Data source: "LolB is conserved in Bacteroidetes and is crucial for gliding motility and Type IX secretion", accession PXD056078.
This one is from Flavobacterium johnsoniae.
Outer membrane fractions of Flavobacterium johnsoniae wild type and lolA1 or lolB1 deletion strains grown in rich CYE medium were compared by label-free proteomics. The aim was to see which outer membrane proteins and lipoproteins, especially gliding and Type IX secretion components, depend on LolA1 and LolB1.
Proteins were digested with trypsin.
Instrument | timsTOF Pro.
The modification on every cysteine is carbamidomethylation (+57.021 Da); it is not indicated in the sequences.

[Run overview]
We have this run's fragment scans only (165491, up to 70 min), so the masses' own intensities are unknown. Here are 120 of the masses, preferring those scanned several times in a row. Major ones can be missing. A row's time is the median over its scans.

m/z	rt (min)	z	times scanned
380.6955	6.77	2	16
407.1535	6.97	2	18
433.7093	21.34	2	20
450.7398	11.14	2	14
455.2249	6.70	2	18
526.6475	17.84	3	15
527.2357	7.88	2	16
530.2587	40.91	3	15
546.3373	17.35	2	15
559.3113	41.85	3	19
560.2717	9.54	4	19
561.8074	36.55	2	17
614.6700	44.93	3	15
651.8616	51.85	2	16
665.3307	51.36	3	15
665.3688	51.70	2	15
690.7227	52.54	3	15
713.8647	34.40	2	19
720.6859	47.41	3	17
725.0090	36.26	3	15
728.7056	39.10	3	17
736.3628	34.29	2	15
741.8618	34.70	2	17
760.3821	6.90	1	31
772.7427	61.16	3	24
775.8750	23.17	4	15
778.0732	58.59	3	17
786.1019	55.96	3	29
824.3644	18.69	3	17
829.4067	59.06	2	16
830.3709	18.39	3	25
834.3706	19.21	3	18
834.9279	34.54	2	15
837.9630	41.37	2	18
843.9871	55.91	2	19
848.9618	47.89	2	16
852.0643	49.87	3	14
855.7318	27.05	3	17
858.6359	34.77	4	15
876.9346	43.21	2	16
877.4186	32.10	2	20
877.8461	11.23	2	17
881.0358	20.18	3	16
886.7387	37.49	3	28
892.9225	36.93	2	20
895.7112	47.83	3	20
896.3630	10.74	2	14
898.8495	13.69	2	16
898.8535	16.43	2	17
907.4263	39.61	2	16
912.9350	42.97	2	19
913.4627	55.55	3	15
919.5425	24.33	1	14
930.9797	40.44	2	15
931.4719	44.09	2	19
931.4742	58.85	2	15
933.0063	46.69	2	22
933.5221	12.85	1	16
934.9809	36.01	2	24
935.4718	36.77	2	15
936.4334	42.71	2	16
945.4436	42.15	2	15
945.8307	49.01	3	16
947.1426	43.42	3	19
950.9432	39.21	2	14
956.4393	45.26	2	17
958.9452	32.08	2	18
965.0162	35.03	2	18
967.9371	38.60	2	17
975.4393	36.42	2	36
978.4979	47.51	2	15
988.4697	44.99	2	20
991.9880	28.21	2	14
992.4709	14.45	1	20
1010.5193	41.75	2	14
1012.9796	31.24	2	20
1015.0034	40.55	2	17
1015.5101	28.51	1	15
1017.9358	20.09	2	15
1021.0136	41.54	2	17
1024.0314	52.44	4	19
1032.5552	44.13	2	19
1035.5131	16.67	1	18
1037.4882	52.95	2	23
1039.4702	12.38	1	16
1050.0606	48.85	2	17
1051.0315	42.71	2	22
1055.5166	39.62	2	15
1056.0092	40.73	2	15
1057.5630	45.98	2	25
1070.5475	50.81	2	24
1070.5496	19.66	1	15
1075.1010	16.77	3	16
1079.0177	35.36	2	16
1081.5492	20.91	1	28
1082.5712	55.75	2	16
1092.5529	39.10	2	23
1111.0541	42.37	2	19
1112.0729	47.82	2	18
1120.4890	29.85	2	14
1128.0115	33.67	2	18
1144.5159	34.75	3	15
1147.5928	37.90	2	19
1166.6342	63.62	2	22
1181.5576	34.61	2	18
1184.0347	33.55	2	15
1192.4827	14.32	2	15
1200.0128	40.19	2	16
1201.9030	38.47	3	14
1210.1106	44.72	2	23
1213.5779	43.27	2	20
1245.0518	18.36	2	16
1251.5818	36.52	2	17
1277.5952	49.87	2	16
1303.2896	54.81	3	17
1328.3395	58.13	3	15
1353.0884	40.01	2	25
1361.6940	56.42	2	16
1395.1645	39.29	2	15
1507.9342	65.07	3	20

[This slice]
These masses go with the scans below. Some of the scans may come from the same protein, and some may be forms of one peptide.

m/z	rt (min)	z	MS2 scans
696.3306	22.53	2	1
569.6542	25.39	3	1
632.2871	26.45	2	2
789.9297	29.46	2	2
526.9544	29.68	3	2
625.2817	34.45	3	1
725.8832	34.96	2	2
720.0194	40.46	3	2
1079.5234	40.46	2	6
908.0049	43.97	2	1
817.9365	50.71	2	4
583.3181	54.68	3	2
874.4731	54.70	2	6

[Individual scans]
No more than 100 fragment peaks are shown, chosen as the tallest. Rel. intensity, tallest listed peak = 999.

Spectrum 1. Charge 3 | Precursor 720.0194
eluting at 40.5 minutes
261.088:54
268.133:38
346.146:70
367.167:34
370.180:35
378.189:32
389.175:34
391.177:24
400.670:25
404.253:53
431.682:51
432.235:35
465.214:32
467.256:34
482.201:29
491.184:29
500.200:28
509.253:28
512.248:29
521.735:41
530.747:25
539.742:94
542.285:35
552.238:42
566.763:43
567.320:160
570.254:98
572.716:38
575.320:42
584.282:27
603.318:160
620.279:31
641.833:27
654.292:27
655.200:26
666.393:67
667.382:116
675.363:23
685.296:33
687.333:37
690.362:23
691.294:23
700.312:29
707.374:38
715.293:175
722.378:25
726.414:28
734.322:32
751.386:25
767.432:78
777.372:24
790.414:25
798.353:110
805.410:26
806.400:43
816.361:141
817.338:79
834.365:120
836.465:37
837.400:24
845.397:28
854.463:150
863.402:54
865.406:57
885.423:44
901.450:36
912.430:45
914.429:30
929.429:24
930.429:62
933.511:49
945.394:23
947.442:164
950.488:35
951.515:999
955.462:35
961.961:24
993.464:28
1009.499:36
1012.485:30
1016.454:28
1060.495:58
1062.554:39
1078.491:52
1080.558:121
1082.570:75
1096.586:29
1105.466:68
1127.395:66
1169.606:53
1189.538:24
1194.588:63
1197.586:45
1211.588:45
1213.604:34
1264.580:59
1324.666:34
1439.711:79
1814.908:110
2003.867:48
Top hit: ENTPQYTIMEPSTVYGISK, probability 99%
Matched peaks: y4 at 404.253, y9-H2O++ at 467.256, b5-H2O at 552.238, y5 at 567.320, b5 at 570.254, internal PQYTI at 603.318, y6 at 666.393, y7 at 767.432, b7-H2O at 816.361, b7-NH3 at 817.338, b7 at 834.365, y8-H2O at 836.465, y8 at 854.463, b8-H2O at 929.429, b8-NH3 at 930.429, y9-H2O at 933.511, b8 at 947.442, y9 at 951.515, y10-H2O at 1062.554, b9 at 1078.491, y10 at 1080.558, b10-H2O at 1189.538, y11-NH3 at 1194.588, y11 at 1211.588

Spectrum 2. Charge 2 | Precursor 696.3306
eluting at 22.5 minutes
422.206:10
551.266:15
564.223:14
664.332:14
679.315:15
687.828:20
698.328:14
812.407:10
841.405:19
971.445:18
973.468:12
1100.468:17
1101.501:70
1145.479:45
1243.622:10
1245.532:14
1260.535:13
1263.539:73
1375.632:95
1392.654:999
Top hit: KYECFLSSETK, probability 90%
Matched peaks: y5 at 551.266, b4-NH3 at 564.223, precursor-NH3++ at 687.828, b6 at 841.405, y8 at 971.445, y9 at 1100.468, b10 at 1245.532, y10 at 1263.539

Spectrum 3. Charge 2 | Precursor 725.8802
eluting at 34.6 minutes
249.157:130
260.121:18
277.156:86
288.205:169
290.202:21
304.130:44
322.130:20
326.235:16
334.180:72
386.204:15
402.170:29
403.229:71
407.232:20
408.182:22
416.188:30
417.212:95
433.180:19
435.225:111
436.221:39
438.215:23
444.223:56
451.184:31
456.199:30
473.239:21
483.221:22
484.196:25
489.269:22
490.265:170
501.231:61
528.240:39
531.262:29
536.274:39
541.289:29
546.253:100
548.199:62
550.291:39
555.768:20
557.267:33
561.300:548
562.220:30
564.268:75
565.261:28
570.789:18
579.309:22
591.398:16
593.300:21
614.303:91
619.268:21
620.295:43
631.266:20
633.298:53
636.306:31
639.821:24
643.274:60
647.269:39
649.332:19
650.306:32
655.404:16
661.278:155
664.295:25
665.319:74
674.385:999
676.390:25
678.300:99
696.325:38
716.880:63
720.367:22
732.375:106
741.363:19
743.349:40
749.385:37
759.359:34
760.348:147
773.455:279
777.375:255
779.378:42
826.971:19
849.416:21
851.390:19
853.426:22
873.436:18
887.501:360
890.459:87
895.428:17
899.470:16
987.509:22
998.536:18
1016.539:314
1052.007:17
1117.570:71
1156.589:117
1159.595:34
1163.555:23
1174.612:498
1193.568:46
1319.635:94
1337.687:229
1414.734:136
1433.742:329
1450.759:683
Top hit: LYGTENVIASDIR, probability 99%
Matched peaks: a2 at 249.157, b2 at 277.156, y2 at 288.205, b3 at 334.180, y3-NH3 at 386.204, y3 at 403.229, a4 at 407.232, b4-H2O at 417.212, b4 at 435.225, internal YGTE at 451.184, y4-NH3 at 473.239, y4 at 490.265, a5 at 536.274, b5-H2O at 546.253, y10-H2O++ at 550.291, y5 at 561.300, b5 at 564.268, b6-NH3 at 661.278, y6 at 674.385, b6 at 678.300, precursor-H2O++ at 716.880, a7 at 749.385, b7-H2O at 759.359, b7-NH3 at 760.348, y7 at 773.455, b7 at 777.375, b8-NH3 at 873.436, y8 at 887.501, b8 at 890.459, y9-H2O at 998.536, y9 at 1016.539, y10 at 1117.570, y11-H2O at 1156.589, b11 at 1163.555, y11 at 1174.612, y12-H2O at 1319.635, y12 at 1337.687, precursor at 1450.759

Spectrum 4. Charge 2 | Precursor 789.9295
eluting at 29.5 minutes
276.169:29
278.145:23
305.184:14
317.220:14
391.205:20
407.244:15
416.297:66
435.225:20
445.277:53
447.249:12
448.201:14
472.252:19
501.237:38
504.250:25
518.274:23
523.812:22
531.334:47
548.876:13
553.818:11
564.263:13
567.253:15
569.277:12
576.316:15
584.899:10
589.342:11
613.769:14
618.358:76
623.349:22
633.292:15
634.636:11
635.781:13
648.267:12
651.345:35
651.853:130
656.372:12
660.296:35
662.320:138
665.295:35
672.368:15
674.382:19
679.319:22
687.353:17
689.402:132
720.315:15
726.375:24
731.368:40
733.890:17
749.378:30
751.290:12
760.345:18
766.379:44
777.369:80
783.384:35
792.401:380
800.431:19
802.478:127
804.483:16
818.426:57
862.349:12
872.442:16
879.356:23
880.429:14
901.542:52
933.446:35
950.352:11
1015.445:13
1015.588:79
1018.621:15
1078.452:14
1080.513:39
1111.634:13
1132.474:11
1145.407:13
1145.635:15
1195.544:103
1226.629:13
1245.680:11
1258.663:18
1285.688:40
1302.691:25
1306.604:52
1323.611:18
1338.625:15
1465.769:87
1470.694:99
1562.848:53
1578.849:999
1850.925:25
Against scan 3, this peptide measures about 128.10 Da heavier. Recurring here: scan 3's b4, b5 and b7. Moved by the same mass: that scan's y2 to 416.297 (y3 here), y3 to 531.334 (y4 here), y4 to 618.358 (y5 here), y5 to 689.402 (y6 here), y6 to 802.478 (y7 here).
Top hit: LYGTENVIASDIRK, probability 99%
Matched peaks: y3 at 416.297, b4 at 435.225, internal SDIR at 472.252, y4 at 531.334, b5 at 564.263, y5 at 618.358, y11++ at 623.349, y12++ at 651.853, b6-H2O at 660.296, y6-NH3 at 672.368, y6 at 689.402, a7 at 749.378, b7-NH3 at 760.345, b7 at 777.369, y7 at 802.478, b8-H2O at 872.442, y8 at 901.542, y9 at 1015.588, y11 at 1245.680, y12-NH3 at 1285.688, y12 at 1302.691, y13 at 1465.769, precursor at 1578.849

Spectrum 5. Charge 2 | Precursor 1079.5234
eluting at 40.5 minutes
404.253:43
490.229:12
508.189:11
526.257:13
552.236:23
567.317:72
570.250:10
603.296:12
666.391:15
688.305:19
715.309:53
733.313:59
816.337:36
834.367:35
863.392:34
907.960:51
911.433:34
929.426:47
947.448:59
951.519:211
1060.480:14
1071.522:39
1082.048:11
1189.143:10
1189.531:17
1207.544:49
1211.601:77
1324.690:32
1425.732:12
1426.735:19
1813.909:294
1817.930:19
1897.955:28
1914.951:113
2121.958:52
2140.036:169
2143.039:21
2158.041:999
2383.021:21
The same neutral mass as scan 1, in a different charge state and at about the same time. Shared peaks include that scan's b5, b7, b8, y4, y5, y6, y9 and y11.
Top hit: ENTPQYTIMEPSTVYGISK, probability 99%
Matched peaks: y4 at 404.253, internal TPQY at 490.229, b5-H2O at 552.236, y5 at 567.317, b5 at 570.250, y6 at 666.391, b6-H2O at 715.309, b6 at 733.313, b7 at 834.367, b8-H2O at 929.426, b8 at 947.448, y9 at 951.519, b9-H2O at 1060.480, b10-H2O at 1189.531, b10 at 1207.544, y11 at 1211.601, y12 at 1324.690, y13 at 1425.732, y13 isotope at 1426.735, y16 at 1813.909, y17-NH3 at 1897.955, y17 at 1914.951, precursor at 2158.041

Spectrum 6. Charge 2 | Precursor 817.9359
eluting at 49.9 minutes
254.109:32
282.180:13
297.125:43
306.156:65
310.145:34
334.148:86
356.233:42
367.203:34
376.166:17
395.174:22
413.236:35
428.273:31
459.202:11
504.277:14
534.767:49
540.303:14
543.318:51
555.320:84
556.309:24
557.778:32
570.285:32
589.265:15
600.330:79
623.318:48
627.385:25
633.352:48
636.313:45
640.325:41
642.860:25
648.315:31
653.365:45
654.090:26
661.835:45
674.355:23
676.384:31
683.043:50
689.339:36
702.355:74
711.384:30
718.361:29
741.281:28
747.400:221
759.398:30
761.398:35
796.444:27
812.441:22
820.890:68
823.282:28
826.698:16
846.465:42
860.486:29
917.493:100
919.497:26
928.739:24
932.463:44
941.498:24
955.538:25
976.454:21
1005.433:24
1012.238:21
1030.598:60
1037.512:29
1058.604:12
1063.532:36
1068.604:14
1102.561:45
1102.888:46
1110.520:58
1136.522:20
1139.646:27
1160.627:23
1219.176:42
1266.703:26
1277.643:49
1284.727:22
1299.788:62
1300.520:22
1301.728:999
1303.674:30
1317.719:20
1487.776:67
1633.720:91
Top hit: FWPSSIAVFGPTTPK, probability 99%
Matched peaks: a2 at 306.156, y5 at 543.318, y6 at 600.330, b6 at 718.361, y7 at 747.400, y8 at 846.465, y9 at 917.493, y10 at 1030.598, y13 at 1301.728, y14 at 1487.776

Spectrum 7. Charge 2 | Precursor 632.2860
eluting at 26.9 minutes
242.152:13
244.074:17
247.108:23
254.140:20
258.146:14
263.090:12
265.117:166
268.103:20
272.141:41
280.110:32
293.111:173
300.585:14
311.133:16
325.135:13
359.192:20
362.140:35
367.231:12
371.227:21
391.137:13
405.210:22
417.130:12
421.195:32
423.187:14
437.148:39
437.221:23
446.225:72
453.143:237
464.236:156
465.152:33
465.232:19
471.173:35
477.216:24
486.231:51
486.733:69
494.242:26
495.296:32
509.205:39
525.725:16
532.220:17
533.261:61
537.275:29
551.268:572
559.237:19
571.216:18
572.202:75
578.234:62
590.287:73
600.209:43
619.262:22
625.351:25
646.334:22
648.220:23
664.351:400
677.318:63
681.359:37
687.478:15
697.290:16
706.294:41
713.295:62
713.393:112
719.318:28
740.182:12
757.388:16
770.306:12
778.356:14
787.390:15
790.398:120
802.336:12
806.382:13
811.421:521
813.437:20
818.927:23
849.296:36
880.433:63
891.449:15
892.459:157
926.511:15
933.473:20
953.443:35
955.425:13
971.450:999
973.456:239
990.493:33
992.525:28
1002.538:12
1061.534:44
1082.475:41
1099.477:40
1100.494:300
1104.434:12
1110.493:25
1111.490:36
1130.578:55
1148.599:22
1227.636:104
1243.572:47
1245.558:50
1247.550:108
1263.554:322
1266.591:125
Top hit: YECFLSSETK, probability 99%
Matched peaks: a2 at 265.117, b2 at 293.111, y3-H2O at 359.192, internal ECF at 437.148, y4-H2O at 446.225, b3 at 453.143, y4 at 464.236, y8++ at 486.231, y5-H2O at 533.261, y5 at 551.268, b4 at 600.209, y6-H2O at 646.334, y6 at 664.351, b5 at 713.295, y7 at 811.421, y8-H2O at 953.443, y8 at 971.450, y9-H2O at 1082.475, y9 at 1100.494, precursor at 1263.554
Likely co-fragmented peptide: ISAVTLSGSGDVR, charge 2, m/z 631.34; its peaks: b4 at 371.227, y6 at 590.287, y7 at 677.318, y9 at 891.449

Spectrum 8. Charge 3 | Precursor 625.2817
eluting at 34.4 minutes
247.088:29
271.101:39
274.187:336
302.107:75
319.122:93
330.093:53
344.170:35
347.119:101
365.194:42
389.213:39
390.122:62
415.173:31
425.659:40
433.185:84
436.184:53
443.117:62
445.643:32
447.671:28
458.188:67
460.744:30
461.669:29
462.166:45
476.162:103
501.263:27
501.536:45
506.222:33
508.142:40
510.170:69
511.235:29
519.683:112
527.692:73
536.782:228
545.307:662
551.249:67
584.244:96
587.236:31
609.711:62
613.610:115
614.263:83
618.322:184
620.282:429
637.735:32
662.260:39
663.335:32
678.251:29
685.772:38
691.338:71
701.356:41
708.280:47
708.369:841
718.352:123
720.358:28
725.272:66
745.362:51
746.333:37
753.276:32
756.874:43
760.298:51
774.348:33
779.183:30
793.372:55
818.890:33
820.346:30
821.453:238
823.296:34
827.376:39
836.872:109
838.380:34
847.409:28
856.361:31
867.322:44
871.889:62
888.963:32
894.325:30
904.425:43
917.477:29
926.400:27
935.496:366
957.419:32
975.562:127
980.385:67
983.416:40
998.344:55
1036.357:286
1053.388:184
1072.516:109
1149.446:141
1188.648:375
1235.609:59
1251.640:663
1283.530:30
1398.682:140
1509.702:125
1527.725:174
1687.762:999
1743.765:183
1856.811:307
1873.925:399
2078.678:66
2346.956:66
Top hit: WCEYYHNIYGVDVR, probability 99%
Matched peaks: y2 at 274.187, a2 at 319.122, b2 at 347.119, internal HNI at 365.194, y3 at 389.213, internal YHN at 415.173, b3 at 476.162, y9++ at 536.782, y5 at 545.307, y10++ at 618.322, y6-NH3 at 691.338, y6 at 708.369, y7 at 821.453, y8-H2O at 917.477, y8 at 935.496, b7-NH3 at 1036.357, b7 at 1053.388, b8-NH3 at 1149.446, y10 at 1235.609, y11 at 1398.682, y12-H2O at 1509.702, y12 at 1527.725, y13 at 1687.762

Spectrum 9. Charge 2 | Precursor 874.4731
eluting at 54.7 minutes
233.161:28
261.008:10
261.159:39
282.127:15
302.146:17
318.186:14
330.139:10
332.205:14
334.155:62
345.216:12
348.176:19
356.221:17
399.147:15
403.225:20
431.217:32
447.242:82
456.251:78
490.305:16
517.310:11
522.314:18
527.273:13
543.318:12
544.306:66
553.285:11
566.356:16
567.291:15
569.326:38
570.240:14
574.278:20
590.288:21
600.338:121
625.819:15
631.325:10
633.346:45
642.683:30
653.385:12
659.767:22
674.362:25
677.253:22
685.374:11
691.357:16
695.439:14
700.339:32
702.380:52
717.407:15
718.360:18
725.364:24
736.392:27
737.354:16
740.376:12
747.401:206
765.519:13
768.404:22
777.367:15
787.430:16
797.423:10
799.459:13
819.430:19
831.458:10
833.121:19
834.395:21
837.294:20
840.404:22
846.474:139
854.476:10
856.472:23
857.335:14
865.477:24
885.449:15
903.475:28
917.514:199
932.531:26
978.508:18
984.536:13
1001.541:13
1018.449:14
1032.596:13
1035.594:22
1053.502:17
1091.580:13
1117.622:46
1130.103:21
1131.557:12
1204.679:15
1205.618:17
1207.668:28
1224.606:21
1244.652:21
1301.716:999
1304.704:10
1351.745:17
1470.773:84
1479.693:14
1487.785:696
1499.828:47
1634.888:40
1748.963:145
Against scan 6, the neutral mass is about 113.07 Da heavier. Shared peaks include scan 6's y5, y6, y7, y8, y9, y13 and y14.
Top hit: IFWPSSIAVFGPTTPK, probability 99%
Matched peaks: a2 at 233.161, b2 at 261.159, internal FW at 334.155, y3 at 345.216, b3 at 447.242, internal PSSIA at 456.251, y5 at 543.318, y6 at 600.338, b5 at 631.325, b6-H2O at 700.339, b6 at 718.360, y7 at 747.401, y8 at 846.474, precursor-H2O++ at 865.477, y9 at 917.514, b9 at 1001.541, y11 at 1117.622, y12 at 1204.679, b11 at 1205.618, y13 at 1301.716, y14-NH3 at 1470.773, y14 at 1487.785, y15 at 1634.888

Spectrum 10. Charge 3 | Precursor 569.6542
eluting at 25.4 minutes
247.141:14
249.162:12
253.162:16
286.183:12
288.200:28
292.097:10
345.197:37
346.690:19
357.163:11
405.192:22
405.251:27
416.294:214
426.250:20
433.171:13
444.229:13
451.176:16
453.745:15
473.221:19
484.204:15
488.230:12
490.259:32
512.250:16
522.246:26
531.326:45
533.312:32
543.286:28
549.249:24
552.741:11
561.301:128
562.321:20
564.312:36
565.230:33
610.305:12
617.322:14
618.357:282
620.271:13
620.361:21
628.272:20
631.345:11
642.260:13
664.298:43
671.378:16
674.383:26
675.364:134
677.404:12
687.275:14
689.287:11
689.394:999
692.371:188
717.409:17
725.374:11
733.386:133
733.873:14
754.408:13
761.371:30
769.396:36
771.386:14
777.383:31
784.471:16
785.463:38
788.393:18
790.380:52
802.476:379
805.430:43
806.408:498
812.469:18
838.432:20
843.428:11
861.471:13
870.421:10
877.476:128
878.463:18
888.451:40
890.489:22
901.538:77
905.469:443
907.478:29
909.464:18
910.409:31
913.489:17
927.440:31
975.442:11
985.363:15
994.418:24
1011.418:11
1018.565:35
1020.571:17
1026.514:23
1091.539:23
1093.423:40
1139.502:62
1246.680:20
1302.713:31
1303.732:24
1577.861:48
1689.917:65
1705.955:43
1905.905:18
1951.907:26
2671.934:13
Against scan 4, the neutral mass is about 128.10 Da heavier. The peaks in common include scan 4's y3, y4, y5, y6, y7, y8 and y12. Shifted by that mass: scan 4's b5 to 692.371 (b6 here), b7 to 905.469 (b8 here).
Top hit: KLYGTENVIASDIRK, probability 99%
Matched peaks: y2-NH3 at 286.183, y6++ at 345.197, b6++ at 346.690, b3 at 405.251, y3 at 416.294, b8-H2O++ at 444.229, y4 at 531.326, y10-NH3++ at 564.312, y5 at 618.357, y6-H2O at 671.378, y6 at 689.394, b6 at 692.371, y13++ at 733.386, y7-H2O at 784.471, y7-NH3 at 785.463, b7-H2O at 788.393, y7 at 802.476, b7 at 806.408, a8 at 877.476, b8-NH3 at 888.451, y8 at 901.538, b8 at 905.469, b9 at 1018.565, y12 at 1302.713

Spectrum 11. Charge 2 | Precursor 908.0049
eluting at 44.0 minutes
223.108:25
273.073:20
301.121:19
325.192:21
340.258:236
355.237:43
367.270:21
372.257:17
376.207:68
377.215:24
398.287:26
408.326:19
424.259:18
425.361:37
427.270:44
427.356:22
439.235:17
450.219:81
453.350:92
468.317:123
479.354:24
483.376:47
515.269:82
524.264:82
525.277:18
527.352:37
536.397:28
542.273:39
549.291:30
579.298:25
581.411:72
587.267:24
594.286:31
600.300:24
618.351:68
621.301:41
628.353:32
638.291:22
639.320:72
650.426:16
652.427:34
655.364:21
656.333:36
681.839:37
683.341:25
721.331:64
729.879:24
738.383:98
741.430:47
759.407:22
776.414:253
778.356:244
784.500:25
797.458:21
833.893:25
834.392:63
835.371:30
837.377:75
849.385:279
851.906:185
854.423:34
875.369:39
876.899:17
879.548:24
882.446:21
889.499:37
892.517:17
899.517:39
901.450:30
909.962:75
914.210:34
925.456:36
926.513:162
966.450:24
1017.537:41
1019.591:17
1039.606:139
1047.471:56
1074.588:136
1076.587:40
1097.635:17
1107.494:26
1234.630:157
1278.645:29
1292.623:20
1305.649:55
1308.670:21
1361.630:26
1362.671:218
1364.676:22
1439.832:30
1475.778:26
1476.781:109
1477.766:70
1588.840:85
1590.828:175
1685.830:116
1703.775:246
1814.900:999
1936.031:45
Top hit: ILIIGACGQIGTELTQK, probability 99%
Matched peaks: b3 at 340.258, internal IIGA at 355.237, b4 at 453.350, b6 at 581.411, y5 at 618.351, y13++ at 681.839, y14-NH3++ at 729.879, y14++ at 738.383, b7 at 741.430, y7 at 776.414, y8 at 889.499, b9 at 926.513, b10 at 1039.606, y10 at 1074.588, y11 at 1234.630, y12 at 1305.649, y13 at 1362.671, y14 at 1475.778, y15 at 1588.840

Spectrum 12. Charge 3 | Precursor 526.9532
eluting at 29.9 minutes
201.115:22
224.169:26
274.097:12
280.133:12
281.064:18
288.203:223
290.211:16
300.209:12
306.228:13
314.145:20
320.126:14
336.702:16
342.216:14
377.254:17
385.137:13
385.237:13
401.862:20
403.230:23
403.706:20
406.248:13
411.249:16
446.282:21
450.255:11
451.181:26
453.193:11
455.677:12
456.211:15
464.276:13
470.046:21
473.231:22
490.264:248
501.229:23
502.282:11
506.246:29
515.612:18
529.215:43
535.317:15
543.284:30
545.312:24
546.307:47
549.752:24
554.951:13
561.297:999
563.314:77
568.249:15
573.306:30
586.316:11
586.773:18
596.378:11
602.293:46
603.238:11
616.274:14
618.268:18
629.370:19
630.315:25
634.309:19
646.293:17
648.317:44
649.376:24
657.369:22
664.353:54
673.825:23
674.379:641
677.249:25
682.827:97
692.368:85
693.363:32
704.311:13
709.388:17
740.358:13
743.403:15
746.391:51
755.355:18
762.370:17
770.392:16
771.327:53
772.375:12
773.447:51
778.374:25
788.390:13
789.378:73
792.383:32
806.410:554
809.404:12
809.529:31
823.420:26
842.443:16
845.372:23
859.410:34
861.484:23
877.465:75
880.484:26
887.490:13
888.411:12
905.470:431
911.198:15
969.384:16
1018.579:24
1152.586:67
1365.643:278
Relative to scan 3, this peptide measures about 128.09 Da heavier. Recurring here: scan 3's y2, y3, y4, y5, y6, y7 and y8. Shifted by that mass: that scan's b4 to 563.314 (b5 here), b5 to 692.368 (b6 here), b6 to 806.410 (b7 here), b7 to 905.470 (b8 here).
Top hit: KLYGTENVIASDIR, probability 99%
Matched peaks: y2 at 288.203, a3 at 377.254, y3 at 403.230, b7++ at 403.706, internal YGTE at 451.181, y4-NH3 at 473.231, y4 at 490.264, y5-H2O at 543.284, b5-H2O at 545.312, y5 at 561.297, b5 at 563.314, y6-NH3 at 657.369, y6 at 674.379, b6 at 692.368, y7 at 773.447, b7-H2O at 788.390, b7-NH3 at 789.378, b7 at 806.410, y8 at 887.490, b8 at 905.470

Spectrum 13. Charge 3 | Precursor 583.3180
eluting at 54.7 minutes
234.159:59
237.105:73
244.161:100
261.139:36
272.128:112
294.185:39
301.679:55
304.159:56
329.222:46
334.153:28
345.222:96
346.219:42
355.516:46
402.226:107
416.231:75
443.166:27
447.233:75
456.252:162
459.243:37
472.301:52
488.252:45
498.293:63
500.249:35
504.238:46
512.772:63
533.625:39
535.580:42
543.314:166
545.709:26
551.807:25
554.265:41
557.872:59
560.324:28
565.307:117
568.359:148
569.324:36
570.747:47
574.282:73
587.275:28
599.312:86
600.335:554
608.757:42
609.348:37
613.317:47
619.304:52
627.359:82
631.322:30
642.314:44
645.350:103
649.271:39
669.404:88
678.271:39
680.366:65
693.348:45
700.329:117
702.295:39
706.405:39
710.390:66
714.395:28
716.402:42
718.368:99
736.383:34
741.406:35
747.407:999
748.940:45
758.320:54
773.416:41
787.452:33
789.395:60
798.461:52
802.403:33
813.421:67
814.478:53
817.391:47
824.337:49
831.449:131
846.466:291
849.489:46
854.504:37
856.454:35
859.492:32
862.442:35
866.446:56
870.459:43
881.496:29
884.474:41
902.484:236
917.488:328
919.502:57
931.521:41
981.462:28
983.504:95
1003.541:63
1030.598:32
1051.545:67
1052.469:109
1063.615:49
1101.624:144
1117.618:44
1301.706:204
Same neutral mass as scan 9, at another charge and at about the same time. Shared peaks include scan 9's b5, b6, y5, y6, y7, y8, y11 and y13.
Top hit: IFWPSSIAVFGPTTPK, probability 99%
Matched peaks: y2 at 244.161, b3 at 447.233, y5 at 543.314, y6 at 600.335, b5-H2O at 613.317, b5 at 631.322, b6 at 718.368, y7 at 747.407, b7-H2O at 813.421, b7 at 831.449, y8 at 846.466, b8-H2O at 884.474, b8 at 902.484, y10 at 1030.598, y11 at 1117.618, y13 at 1301.706

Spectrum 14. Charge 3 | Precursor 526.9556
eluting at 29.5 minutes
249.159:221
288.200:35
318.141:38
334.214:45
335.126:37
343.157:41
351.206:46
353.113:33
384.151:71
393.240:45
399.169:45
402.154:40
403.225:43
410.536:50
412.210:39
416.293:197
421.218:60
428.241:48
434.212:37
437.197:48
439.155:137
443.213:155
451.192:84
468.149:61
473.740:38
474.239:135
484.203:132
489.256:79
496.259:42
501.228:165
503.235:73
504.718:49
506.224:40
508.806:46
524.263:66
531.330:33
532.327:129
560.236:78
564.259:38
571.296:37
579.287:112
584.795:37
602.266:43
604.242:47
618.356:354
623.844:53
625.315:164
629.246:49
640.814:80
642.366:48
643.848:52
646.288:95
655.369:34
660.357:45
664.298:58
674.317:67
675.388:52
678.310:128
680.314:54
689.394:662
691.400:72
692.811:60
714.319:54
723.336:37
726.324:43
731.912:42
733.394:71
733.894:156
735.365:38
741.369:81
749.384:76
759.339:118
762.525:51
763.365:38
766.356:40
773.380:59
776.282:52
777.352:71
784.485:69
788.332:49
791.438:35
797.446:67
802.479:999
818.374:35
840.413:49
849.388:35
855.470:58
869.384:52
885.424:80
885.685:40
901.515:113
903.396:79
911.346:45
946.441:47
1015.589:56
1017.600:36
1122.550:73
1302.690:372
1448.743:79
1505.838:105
The same neutral mass as scan 4, in a different charge state and at about the same time. The peaks in common include that scan's b5, y3, y4, y5, y6, y7, y9 and y12.
Top hit: LYGTENVIASDIRK, probability 99%
Matched peaks: a2 at 249.159, y3 at 416.293, y13+++ at 489.256, y4 at 531.330, b5 at 564.259, y5 at 618.356, b6 at 678.310, y6 at 689.394, y13++ at 733.394, y7 at 802.479, y9 at 1015.589, y12 at 1302.690, y13-NH3 at 1448.743

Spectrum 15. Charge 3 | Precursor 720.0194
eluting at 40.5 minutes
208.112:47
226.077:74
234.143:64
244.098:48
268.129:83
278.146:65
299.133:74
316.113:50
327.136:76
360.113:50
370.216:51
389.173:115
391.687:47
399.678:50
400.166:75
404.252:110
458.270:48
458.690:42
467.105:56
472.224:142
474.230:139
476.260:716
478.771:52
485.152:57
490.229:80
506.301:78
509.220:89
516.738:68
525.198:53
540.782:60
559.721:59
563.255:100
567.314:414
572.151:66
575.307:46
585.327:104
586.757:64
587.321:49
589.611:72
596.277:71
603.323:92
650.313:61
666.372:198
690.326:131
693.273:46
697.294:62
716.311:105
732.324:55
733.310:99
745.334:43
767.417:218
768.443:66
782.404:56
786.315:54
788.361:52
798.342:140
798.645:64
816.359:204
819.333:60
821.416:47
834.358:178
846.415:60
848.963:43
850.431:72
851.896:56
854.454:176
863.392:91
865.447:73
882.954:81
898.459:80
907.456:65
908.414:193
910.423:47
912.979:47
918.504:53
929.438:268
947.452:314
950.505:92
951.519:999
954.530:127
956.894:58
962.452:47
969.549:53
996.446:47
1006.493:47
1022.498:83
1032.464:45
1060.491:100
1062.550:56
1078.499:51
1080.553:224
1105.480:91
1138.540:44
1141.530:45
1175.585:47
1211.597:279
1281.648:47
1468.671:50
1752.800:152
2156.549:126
Same precursor as scan 1 and at about the same time. The peaks in common include scan 1's b9, y4, y5, y7, y8, y9, y10 and y11.
Top hit: ENTPQYTIMEPSTVYGISK, probability 99%
Matched peaks: y2 at 234.143, b3-H2O at 327.136, y4 at 404.252, y9++ at 476.260, internal TPQY at 490.229, y10++ at 540.782, y5 at 567.314, y6 at 666.372, b6 at 733.310, y7 at 767.417, b7-H2O at 816.359, b7 at 834.358, y15-NH3++ at 850.431, y8 at 854.454, y16-H2O++ at 898.459, y16++ at 907.456, b8-H2O at 929.438, b8 at 947.452, y9 at 951.519, y18-NH3++ at 1006.493, b9-H2O at 1060.491, y10-H2O at 1062.550, b9 at 1078.499, y10 at 1080.553, y11 at 1211.597

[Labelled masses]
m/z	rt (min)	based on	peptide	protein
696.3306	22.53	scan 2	KYECFLSSETK	Nucleoside-diphosphate-sugar epimerase (A0A1M5H8S7)
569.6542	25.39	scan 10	KLYGTENVIASDIRK	Nucleoside-diphosphate-sugar epimerase (A0A1M5H8S7)
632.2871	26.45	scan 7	YECFLSSETK	Nucleoside-diphosphate-sugar epimerase (A0A1M5H8S7)
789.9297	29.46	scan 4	LYGTENVIASDIRK	Nucleoside-diphosphate-sugar epimerase (A0A1M5H8S7)
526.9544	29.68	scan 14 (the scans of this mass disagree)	LYGTENVIASDIRK	Nucleoside-diphosphate-sugar epimerase (A0A1M5H8S7)
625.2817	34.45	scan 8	WCEYYHNIYGVDVR	Nucleoside-diphosphate-sugar epimerase (A0A1M5H8S7)
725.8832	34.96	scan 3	LYGTENVIASDIR	Nucleoside-diphosphate-sugar epimerase (A0A1M5H8S7)
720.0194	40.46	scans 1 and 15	ENTPQYTIMEPSTVYGISK	Nucleoside-diphosphate-sugar epimerase (A0A1M5H8S7)
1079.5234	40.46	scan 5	ENTPQYTIMEPSTVYGISK	Nucleoside-diphosphate-sugar epimerase (A0A1M5H8S7)
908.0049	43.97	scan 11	ILIIGACGQIGTELTQK	Nucleoside-diphosphate-sugar epimerase (A0A1M5H8S7)
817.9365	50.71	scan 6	FWPSSIAVFGPTTPK	Nucleoside-diphosphate-sugar epimerase (A0A1M5H8S7)
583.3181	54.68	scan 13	IFWPSSIAVFGPTTPK	Nucleoside-diphosphate-sugar epimerase (A0A1M5H8S7)
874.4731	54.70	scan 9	IFWPSSIAVFGPTTPK	Nucleoside-diphosphate-sugar epimerase (A0A1M5H8S7)

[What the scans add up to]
- Scans 1, 2, 3, 4, 5, 6, 7, 8, 9, 10, 11, 12, 13, 14 and 15: 11 peptides of Nucleoside-diphosphate-sugar epimerase (SAMN05444388_101748, A0A1M5H8S7). These scans cover residues 5-21, 24-38, 113-147, 153-166 and 200-210 of its 312 residues.